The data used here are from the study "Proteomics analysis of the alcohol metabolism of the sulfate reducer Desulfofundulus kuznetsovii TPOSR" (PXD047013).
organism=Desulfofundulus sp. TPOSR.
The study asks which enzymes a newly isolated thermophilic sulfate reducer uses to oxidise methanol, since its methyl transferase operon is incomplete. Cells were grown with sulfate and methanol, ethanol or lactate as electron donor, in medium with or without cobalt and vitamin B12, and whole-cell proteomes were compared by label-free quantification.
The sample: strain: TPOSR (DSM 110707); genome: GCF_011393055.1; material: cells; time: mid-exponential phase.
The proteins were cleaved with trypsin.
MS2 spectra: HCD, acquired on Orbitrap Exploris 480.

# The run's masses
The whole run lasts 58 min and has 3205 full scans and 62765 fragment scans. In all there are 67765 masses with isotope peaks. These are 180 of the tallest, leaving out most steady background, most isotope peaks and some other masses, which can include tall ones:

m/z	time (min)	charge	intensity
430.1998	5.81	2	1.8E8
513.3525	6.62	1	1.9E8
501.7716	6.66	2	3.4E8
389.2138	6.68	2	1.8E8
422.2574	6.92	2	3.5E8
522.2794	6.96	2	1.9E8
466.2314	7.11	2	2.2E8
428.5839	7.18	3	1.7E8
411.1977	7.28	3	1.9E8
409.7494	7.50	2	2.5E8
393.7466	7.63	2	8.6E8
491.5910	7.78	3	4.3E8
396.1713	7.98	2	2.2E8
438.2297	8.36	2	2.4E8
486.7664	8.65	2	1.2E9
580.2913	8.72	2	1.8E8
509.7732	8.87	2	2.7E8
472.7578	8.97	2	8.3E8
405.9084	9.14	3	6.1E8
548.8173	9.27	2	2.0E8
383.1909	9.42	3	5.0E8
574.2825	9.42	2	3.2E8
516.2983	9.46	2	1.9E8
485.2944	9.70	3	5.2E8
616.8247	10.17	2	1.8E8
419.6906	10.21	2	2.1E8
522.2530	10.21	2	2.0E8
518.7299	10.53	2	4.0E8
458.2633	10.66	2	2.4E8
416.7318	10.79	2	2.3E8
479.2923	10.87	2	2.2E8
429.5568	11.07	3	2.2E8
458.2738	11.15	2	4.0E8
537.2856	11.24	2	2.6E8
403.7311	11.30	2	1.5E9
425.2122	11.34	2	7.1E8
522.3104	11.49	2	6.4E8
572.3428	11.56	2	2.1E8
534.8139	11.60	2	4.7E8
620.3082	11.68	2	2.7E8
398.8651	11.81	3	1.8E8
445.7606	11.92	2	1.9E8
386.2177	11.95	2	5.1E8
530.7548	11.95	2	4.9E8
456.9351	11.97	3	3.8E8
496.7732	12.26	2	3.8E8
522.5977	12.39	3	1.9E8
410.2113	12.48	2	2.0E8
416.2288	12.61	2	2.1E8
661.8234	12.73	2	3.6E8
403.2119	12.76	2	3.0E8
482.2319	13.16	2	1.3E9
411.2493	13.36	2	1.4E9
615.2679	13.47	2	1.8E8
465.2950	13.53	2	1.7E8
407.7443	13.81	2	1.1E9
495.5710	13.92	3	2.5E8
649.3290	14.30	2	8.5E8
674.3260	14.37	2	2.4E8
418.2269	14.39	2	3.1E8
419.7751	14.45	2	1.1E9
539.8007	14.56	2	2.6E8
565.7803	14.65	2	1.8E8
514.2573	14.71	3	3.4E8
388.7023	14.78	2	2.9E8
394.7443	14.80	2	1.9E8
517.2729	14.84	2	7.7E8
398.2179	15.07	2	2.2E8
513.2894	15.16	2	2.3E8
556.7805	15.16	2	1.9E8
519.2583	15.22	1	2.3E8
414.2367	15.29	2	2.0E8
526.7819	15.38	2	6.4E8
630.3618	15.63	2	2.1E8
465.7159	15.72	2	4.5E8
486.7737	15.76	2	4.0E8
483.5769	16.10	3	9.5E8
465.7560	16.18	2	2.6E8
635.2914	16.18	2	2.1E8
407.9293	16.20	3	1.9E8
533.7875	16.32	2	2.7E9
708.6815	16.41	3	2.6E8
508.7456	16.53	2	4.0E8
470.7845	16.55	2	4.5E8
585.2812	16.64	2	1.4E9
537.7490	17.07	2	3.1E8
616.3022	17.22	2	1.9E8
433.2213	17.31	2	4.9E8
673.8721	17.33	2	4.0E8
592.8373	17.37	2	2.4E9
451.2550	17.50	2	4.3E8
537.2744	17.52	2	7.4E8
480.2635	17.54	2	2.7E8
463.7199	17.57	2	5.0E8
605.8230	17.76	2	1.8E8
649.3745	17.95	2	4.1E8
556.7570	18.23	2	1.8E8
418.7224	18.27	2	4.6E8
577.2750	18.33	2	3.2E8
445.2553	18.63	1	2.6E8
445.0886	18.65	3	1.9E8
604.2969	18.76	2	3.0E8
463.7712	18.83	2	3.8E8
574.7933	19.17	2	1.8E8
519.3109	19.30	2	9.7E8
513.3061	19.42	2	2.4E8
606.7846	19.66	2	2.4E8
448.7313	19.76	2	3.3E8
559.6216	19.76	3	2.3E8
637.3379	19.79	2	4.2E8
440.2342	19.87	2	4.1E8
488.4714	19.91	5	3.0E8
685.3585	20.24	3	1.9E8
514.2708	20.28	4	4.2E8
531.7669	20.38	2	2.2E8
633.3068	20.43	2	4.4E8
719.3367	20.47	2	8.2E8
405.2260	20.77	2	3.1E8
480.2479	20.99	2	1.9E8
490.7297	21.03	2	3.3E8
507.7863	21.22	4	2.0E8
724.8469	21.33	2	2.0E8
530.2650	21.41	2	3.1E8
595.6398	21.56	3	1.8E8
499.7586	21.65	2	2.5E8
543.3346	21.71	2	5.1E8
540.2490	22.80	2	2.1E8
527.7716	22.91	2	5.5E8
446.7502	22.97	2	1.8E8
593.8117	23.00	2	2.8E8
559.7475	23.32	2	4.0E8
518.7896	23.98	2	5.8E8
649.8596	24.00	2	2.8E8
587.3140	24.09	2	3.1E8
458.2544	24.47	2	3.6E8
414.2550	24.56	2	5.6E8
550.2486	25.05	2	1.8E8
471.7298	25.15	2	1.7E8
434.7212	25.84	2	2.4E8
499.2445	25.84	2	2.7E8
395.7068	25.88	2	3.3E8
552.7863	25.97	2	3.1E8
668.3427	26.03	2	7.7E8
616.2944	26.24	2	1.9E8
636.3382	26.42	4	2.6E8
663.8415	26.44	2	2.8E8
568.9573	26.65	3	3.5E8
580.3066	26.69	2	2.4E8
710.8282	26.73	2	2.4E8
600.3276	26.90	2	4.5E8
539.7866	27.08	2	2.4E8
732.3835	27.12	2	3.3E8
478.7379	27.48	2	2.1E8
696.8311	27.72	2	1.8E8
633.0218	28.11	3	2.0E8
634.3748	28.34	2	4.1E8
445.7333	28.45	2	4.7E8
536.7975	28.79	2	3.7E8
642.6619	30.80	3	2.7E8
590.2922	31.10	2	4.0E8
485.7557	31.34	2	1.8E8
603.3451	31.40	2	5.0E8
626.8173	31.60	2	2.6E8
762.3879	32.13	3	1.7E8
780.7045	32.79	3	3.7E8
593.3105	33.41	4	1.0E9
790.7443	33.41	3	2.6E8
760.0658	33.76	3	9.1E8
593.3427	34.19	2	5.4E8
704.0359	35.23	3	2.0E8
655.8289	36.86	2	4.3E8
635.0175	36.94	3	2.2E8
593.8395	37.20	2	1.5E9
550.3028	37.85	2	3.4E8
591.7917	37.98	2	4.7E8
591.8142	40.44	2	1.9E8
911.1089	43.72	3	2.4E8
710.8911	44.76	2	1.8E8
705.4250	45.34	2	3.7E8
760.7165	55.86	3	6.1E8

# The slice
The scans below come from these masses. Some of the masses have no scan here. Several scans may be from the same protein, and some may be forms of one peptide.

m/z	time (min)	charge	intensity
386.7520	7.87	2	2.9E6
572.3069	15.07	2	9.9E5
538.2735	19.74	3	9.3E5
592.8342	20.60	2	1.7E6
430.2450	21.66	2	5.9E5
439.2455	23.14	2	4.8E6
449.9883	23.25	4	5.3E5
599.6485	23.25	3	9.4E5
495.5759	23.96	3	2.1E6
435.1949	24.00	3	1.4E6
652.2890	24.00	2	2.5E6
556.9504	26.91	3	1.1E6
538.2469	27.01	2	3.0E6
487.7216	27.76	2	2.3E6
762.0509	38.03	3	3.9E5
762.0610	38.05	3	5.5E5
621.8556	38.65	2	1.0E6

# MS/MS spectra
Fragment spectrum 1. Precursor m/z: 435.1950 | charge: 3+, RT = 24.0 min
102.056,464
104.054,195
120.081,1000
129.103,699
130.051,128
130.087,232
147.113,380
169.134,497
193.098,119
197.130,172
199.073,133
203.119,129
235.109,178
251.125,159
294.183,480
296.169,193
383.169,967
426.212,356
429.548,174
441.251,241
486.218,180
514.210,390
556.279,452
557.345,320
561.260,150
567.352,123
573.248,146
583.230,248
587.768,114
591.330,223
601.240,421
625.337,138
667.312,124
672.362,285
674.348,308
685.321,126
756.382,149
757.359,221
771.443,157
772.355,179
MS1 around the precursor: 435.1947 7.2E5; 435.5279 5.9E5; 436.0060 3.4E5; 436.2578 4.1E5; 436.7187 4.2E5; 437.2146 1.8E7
Peak annotations:
* 147.11 = y1
* 294.18 = y2
* 441.25 = y3
* 556.28 = y4
* 685.32 = y5
* 772.36 = y6
* 587.77 = y9++
* 129.10 = y1-H2O
* 130.09 = y1-NH3
* 667.31 = y5-H2O
* 383.17 = b3-H2O
* 514.21 = b4-H2O
* 601.24 = b5-H2O
* 102.06 = a1
* 104.05 = imm. M
* 120.08 = imm. F
Best hit: EDRMSEDFFK (0.99)
Protein: protein acetyllysine N-acetyltransferase (SAMN02745219_02950, A0A1M6KR03, Desulfofundulus thermosubterraneus)

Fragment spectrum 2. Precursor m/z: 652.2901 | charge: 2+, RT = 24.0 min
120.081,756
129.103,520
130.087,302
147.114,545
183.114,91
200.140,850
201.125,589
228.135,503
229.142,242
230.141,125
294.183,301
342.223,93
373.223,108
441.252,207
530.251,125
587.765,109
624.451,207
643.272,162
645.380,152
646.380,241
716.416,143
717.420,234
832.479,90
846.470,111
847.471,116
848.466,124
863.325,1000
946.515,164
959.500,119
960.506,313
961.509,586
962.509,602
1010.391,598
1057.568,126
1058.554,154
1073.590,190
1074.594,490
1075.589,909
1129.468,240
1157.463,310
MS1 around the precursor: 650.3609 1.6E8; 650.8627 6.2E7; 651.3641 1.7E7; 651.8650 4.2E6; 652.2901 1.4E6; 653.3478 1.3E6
The same neutral mass as scan 1, at another charge and at about the same time. Shared peaks include scan 1's y1, y2, y3 and y9++.
Peak annotations:
* 147.11 = y1
* 294.18 = y2
* 441.25 = y3
* 530.25 = y8++
* 587.77 = y9++
* 863.33 = b7
* 1010.39 = b8
* 1157.46 = b9
* 129.10 = y1-H2O
* 130.09 = y1-NH3
* 1129.47 = a9
* 120.08 = imm. F
Best hit: EDRMSEDFFK (0.99)
Protein: protein acetyllysine N-acetyltransferase (SAMN02745219_02950, A0A1M6KR03, Desulfofundulus thermosubterraneus)

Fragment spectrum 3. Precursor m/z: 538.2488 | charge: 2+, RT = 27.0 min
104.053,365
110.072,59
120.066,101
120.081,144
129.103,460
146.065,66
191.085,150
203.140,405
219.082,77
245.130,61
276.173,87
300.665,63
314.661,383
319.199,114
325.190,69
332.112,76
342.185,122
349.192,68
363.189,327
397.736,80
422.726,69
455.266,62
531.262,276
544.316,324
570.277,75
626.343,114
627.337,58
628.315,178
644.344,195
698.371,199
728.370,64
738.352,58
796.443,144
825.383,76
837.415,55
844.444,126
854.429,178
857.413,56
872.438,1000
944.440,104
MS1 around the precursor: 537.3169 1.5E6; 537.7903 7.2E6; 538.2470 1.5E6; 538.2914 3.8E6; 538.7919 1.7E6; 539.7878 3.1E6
Peak annotations:
* 120.07 = y1
* 319.20 = y3
* 728.37 = y6
* 857.41 = y7
* 944.44 = y8
* 219.08 = b2
* 191.09 = a2
* 104.05 = imm. M
* 120.08 = imm. F
Best hit: MSEDFFKAT (0.70)
Protein: protein acetyllysine N-acetyltransferase (SAMN02745219_02950, A0A1M6KR03, Desulfofundulus thermosubterraneus), if the peptide is right

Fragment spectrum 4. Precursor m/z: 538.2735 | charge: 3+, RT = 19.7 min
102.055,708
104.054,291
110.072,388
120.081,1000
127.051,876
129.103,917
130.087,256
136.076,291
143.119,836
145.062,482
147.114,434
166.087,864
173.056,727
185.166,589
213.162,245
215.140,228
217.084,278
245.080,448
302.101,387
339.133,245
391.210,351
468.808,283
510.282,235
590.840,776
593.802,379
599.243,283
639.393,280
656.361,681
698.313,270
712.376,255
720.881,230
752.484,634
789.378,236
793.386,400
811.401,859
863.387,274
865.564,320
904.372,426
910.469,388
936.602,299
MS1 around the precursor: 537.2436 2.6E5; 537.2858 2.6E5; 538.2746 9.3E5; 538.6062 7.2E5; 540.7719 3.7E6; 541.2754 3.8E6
Peak annotations:
* 147.11 = y1
* 639.39 = y5
* 752.48 = y6
* 865.56 = y7
* 936.60 = y8
* 468.81 = y8++
* 590.84 = y10++
* 656.36 = y11++
* 720.88 = y12++
* 173.06 = b2
* 302.10 = b3
* 129.10 = y1-H2O
* 130.09 = y1-NH3
* 712.38 = y12-NH3++
* 145.06 = a2
* 102.06 = imm. E
* 104.05 = imm. M
* 110.07 = imm. H
Best hit: GDEMDEAIIQHVKK (0.99)
Protein: Cell shape-determining protein MreB (mreB, A0A1M6FJQ7, Desulfofundulus thermosubterraneus)

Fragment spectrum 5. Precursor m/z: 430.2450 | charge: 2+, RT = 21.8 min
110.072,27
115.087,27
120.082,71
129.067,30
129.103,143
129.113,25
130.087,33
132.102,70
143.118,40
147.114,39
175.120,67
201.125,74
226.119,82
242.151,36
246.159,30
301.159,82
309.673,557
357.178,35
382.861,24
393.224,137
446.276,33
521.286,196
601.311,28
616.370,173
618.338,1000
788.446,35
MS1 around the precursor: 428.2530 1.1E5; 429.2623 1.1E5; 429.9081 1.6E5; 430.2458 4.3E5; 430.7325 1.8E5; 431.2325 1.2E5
Peak annotations:
* 175.12 = y1
* 246.16 = y2
* 393.22 = y3
* 521.29 = y4
* 618.34 = y5
* 309.67 = y5++
* 788.45 = y7
* 129.07 = b2
* 242.15 = b3
* 601.31 = y5-NH3
* 301.16 = y5-NH3++
* 226.12 = internal-PQ
* 120.08 = imm. F
* 129.11 = imm. R
Best hit: AGLPQFAR (0.99)
Protein: protein acetyllysine N-acetyltransferase (SAMN02745219_02950, A0A1M6KR03, Desulfofundulus thermosubterraneus)

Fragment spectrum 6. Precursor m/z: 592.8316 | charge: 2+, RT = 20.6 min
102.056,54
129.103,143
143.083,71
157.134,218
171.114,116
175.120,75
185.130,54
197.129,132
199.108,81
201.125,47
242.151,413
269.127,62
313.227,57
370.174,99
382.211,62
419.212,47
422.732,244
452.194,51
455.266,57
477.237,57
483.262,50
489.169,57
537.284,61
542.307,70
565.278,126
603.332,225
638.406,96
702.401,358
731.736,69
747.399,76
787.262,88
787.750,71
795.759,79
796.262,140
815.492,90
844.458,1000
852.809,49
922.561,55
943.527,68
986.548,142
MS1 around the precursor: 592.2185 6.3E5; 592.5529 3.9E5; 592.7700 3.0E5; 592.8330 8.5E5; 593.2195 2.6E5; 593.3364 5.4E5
Peak annotations:
* 419.21 = y3
* 603.33 = y5
* 702.40 = y6
* 815.49 = y7
* 986.55 = y9
* 542.31 = y10++
* 199.11 = b2
* 370.17 = b4
* 483.26 = b5
* 922.56 = b9
* 102.06 = y1-CH4SO
* 638.41 = y6-CH4SO
* 171.11 = a2
* 455.27 = a5
* 269.13 = internal-PGN
* 382.21 = internal-PGNI
Best hit: TPGNIVAIRPM[Oxidation] (0.80); alternatively TPGNIVAIRP[Oxidation]M (0.20)
Localization is not certain.
Protein: Cell shape-determining protein MreB (mreB, A0A1M6FJQ7, Desulfofundulus thermosubterraneus)

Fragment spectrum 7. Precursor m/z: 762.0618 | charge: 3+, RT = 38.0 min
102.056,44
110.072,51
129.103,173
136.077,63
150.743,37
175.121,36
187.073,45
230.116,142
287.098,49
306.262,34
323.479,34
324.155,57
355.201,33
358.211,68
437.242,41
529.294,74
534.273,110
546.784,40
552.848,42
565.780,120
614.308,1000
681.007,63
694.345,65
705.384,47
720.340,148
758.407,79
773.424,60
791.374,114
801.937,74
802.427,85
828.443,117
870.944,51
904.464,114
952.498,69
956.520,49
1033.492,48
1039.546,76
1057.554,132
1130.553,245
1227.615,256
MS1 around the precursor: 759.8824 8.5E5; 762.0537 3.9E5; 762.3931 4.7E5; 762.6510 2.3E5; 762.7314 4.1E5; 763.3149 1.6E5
Peak annotations:
* 175.12 = y1
* 534.27 = y4
* 720.34 = y6
* 791.37 = y7
* 904.46 = y8
* 1033.49 = y9
* 1130.55 = y10
* 565.78 = y10++
* 1227.62 = y11
* 614.31 = y11++
* 187.07 = b2
* 828.44 = b8
* 956.52 = b9
* 1057.55 = b10
* 1039.55 = b10-H2O
* 230.12 = internal-QT
* 324.16 = internal-PPE
* 437.24 = internal-PPEL
* 102.06 = imm. E
Best hit: DAIKGTLEQTPPELAADIMDR (0.99)
Protein: Cell shape-determining protein MreB (mreB, A0A1M6FJQ7, Desulfofundulus thermosubterraneus)

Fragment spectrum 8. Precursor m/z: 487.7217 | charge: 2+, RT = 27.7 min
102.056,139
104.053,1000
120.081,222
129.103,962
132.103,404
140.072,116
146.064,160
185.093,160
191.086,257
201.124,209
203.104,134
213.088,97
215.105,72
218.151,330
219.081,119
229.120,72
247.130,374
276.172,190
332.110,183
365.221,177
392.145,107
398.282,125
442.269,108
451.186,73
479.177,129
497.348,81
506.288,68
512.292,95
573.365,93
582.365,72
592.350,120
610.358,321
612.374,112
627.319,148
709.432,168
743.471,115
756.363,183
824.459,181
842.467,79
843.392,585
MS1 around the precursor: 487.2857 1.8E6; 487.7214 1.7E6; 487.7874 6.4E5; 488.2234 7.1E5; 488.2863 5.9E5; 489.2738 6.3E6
Peak annotations:
* 218.15 = y2
* 365.22 = y3
* 512.29 = y4
* 627.32 = y5
* 756.36 = y6
* 843.39 = y7
* 219.08 = b2
* 201.12 = y2-NH3
* 191.09 = a2
* 332.11 = internal-SED
* 392.15 = internal-EDF
* 479.18 = internal-SEDF
* 102.06 = imm. E
* 104.05 = imm. M
* 120.08 = imm. F
Best hit: MSEDFFKA (0.99)
Protein: protein acetyllysine N-acetyltransferase (SAMN02745219_02950, A0A1M6KR03, Desulfofundulus thermosubterraneus)

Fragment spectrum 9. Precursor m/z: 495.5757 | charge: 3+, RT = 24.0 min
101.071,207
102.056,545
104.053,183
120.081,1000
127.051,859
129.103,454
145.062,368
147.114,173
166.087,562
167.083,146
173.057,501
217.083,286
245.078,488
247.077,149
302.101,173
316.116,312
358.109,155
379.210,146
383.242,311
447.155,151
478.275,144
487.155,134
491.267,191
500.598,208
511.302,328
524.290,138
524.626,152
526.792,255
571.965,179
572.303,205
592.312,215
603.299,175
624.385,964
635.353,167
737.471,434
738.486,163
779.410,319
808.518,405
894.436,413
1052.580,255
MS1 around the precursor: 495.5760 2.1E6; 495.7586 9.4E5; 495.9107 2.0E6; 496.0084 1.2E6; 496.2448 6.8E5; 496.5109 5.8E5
Relative to scan 4, this peptide measures about 128.09 Da lighter. Recurring here: scan 4's b2, b3 and y1. Moved by the same mass, divided by the ion's charge: scan 4's y5 to 511.30 (y4 here), y6 to 624.39 (y5 here), y7 to 737.47 (y6 here), y8 to 808.52 (y7 here), y10++ to 526.79 (y9++ here).
Peak annotations:
* 147.11 = y1
* 383.24 = y3
* 511.30 = y4
* 624.39 = y5
* 737.47 = y6
* 808.52 = y7
* 1052.58 = y9
* 526.79 = y9++
* 592.31 = y10++
* 173.06 = b2
* 302.10 = b3
* 129.10 = y1-H2O
* 145.06 = a2
* 316.12 = internal-DEA
* 379.21 = internal-IQH
* 447.16 = internal-MDEA
* 101.07 = imm. Q
* 102.06 = imm. E
* 104.05 = imm. M
Best hit: GDEMDEAIIQHVK (0.99)
Protein: Cell shape-determining protein MreB (mreB, A0A1M6FJQ7, Desulfofundulus thermosubterraneus)

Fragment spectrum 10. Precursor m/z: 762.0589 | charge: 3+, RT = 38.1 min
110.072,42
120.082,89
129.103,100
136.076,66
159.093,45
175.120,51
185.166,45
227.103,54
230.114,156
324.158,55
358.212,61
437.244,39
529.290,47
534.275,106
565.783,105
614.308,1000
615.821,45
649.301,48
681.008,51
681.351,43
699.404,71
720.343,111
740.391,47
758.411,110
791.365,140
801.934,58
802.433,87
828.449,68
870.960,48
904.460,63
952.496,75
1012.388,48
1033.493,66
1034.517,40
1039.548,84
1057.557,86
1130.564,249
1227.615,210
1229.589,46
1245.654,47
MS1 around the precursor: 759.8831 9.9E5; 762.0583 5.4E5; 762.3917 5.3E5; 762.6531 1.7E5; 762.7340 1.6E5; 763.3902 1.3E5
The same precursor as scan 7 and at about the same time. The peaks in common include scan 7's y6, y7, y8, y9, y10, y10++, y11 and y11++.
Peak annotations:
* 175.12 = y1
* 534.28 = y4
* 649.30 = y5
* 720.34 = y6
* 791.37 = y7
* 904.46 = y8
* 1033.49 = y9
* 1130.56 = y10
* 565.78 = y10++
* 1227.62 = y11
* 614.31 = y11++
* 699.40 = b7
* 828.45 = b8
* 1057.56 = b10
* 529.29 = b10++
* 1039.55 = b10-H2O
* 227.10 = internal-PE
* 230.11 = internal-QT
* 324.16 = internal-PPE
* 437.24 = internal-PPEL
Best hit: DAIKGTLEQTPPELAADIMDR (0.99)
Protein: Cell shape-determining protein MreB (mreB, A0A1M6FJQ7, Desulfofundulus thermosubterraneus)

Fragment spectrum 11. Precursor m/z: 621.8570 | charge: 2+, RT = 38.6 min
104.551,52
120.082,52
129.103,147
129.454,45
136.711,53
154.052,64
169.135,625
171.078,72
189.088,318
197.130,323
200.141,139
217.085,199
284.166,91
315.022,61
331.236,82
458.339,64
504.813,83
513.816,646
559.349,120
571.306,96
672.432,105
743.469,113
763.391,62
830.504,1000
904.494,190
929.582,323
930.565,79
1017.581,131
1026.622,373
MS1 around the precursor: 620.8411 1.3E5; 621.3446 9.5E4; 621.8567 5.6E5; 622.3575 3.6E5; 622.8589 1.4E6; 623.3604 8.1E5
Peak annotations:
* 331.24 = y3
* 559.35 = y5
* 672.43 = y6
* 743.47 = y7
* 830.50 = y8
* 929.58 = y9
* 1026.62 = y10
* 513.82 = y10++
* 217.09 = b2
* 129.10 = y1-H2O
* 504.81 = y10-H2O++
* 189.09 = a2
* 169.14 = internal-PV-CO
* 197.13 = internal-PV
Best hit: SEPVSAILDAIK (0.99)
Protein: Cell shape-determining protein MreB (mreB, A0A1M6FJQ7, Desulfofundulus thermosubterraneus)

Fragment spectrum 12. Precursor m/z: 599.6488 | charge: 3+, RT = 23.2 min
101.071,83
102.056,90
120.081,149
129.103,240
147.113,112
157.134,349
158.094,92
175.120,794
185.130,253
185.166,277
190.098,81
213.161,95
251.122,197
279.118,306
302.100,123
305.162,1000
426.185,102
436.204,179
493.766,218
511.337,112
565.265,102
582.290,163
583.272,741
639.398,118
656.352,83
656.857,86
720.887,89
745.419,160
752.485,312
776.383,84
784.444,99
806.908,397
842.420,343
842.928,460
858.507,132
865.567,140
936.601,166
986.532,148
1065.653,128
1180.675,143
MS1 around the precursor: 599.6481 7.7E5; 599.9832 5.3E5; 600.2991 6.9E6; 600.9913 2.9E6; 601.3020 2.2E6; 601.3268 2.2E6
Relative to scan 4, the neutral mass is about 184.13 Da heavier. Shared peaks include that scan's y1, y5, y6, y7, y8 and y12++.
Peak annotations:
* 147.11 = y1
* 511.34 = y4
* 639.40 = y5
* 752.49 = y6
* 865.57 = y7
* 936.60 = y8
* 1065.65 = y9
* 1180.68 = y10
* 720.89 = y12++
* 806.91 = y14++
* 842.42 = y15++
* 185.13 = b2
* 129.10 = y1-H2O
* 157.13 = a2
* 302.10 = internal-GDE
* 101.07 = imm. Q
* 102.06 = imm. E
* 842.93 = y15++ 13C
Best hit: IAGDEMDEAIIQHVKK (0.99)
Protein: Cell shape-determining protein MreB (mreB, A0A1M6FJQ7, Desulfofundulus thermosubterraneus)

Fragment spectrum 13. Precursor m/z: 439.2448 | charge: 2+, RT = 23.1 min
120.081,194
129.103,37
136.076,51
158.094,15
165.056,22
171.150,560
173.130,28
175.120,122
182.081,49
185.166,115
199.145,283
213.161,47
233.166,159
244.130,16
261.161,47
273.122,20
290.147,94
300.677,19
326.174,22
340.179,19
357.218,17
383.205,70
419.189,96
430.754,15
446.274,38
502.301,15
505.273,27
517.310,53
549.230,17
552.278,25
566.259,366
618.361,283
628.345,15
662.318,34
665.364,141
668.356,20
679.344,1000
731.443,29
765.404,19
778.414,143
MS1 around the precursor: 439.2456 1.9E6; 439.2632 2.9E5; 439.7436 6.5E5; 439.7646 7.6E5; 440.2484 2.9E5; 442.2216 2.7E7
Peak annotations:
* 175.12 = y1
* 290.15 = y2
* 419.19 = y3
* 566.26 = y4
* 679.34 = y5
* 340.18 = y5++
* 778.41 = y6
* 199.15 = b2
* 158.09 = y1-NH3
* 273.12 = y2-NH3
* 549.23 = y4-NH3
* 662.32 = y5-NH3
* 171.15 = a2
* 185.17 = internal-VL-CO
* 213.16 = internal-VL
* 233.17 = internal-LF-CO
* 261.16 = internal-LF
* 120.08 = imm. F
Best hit: VVLFEDR (0.99)
Protein: protein acetyllysine N-acetyltransferase (SAMN02745219_02950, A0A1M6KR03, Desulfofundulus thermosubterraneus)

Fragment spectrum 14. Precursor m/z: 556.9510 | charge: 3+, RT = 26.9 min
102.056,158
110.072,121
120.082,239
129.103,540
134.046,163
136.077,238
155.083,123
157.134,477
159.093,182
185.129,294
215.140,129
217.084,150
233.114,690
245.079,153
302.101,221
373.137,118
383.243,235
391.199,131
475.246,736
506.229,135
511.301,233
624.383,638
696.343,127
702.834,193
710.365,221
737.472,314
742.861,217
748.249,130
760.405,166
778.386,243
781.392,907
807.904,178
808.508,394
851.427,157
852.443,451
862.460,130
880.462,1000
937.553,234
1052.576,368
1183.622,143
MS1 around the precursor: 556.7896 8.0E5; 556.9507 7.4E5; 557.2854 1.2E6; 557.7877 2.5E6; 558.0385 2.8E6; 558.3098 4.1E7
Compared with scan 12, the neutral mass is about 128.09 Da lighter. Shared peaks include that scan's b2. Shifted by that mass: scan 12's y4 to 383.24 (y3 here), y5 to 511.30 (y4 here), y6 to 624.38 (y5 here), y7 to 737.47 (y6 here), y8 to 808.51 (y7 here).
Peak annotations:
* 383.24 = y3
* 511.30 = y4
* 624.38 = y5
* 737.47 = y6
* 808.51 = y7
* 937.55 = y8
* 1052.58 = y9
* 1183.62 = y10
* 742.86 = y13++
* 778.39 = y14++
* 185.13 = b2
* 129.10 = y1-H2O
* 157.13 = a2
* 302.10 = internal-GDE
* 373.14 = internal-AGDE
* 102.06 = imm. E
* 110.07 = imm. H
Best hit: IAGDEMDEAIIQHVK (0.99)
Protein: Cell shape-determining protein MreB (mreB, A0A1M6FJQ7, Desulfofundulus thermosubterraneus)

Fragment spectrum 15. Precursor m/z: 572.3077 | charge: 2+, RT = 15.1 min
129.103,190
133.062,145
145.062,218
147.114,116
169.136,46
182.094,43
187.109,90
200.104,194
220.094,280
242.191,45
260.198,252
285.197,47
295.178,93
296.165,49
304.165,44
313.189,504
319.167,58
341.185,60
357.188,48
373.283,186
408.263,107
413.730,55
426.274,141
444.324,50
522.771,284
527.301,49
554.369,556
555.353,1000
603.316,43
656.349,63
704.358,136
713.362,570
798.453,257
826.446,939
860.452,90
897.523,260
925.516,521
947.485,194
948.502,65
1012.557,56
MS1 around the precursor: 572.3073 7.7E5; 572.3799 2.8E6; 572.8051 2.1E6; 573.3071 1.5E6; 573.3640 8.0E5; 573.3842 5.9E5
Peak annotations:
* 304.17 = y2
* 603.32 = y5
* 704.36 = y6
* 860.45 = y8
* 947.49 = y9
* 522.77 = y10++
* 341.19 = b4
* 169.14 = a2
* 313.19 = a4
Best hit: VPSGVTAVEER (0.90)
Protein: a variant or close relative of Cell shape-determining protein MreB (mreB, A0A1M6FJQ7, Desulfofundulus thermosubterraneus)

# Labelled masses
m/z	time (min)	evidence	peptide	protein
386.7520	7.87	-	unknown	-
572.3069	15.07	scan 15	VPSGVTAVEER	a variant or close relative of mreB
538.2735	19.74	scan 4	GDEMDEAIIQHVKK	mreB
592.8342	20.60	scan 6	TPGNIVAIRPM[Oxidation] (site uncertain)	mreB
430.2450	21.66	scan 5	AGLPQFAR	protein acetyllysine N-acetyltransferase (A0A1M6KR03)
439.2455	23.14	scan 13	VVLFEDR	protein acetyllysine N-acetyltransferase (A0A1M6KR03)
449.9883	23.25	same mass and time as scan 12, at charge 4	IAGDEMDEAIIQHVKK	mreB
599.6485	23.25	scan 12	IAGDEMDEAIIQHVKK	mreB
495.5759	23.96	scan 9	GDEMDEAIIQHVK	mreB
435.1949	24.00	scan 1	EDRMSEDFFK	protein acetyllysine N-acetyltransferase (A0A1M6KR03)
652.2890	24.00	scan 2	EDRMSEDFFK	protein acetyllysine N-acetyltransferase (A0A1M6KR03)
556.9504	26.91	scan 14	IAGDEMDEAIIQHVK	mreB
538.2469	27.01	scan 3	MSEDFFKAT (uncertain)	protein acetyllysine N-acetyltransferase (A0A1M6KR03), if the peptide is right
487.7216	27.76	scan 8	MSEDFFKA	protein acetyllysine N-acetyltransferase (A0A1M6KR03)
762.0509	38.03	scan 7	DAIKGTLEQTPPELAADIMDR	mreB
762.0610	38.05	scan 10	DAIKGTLEQTPPELAADIMDR	mreB
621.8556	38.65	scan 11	SEPVSAILDAIK	mreB

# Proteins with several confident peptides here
- Scans 1, 2, 5, 8 and 13: 4 peptides of protein acetyllysine N-acetyltransferase (SAMN02745219_02950, A0A1M6KR03, Desulfofundulus thermosubterraneus). These scans cover residues 123-137 and 160-167 of its 209 residues. Scan 3 may belong here too.
- Scans 4, 6, 7, 9, 10, 11, 12, 14 and 15: 8 peptides of Cell shape-determining protein MreB (mreB, A0A1M6FJQ7, Desulfofundulus thermosubterraneus) or of its close relatives.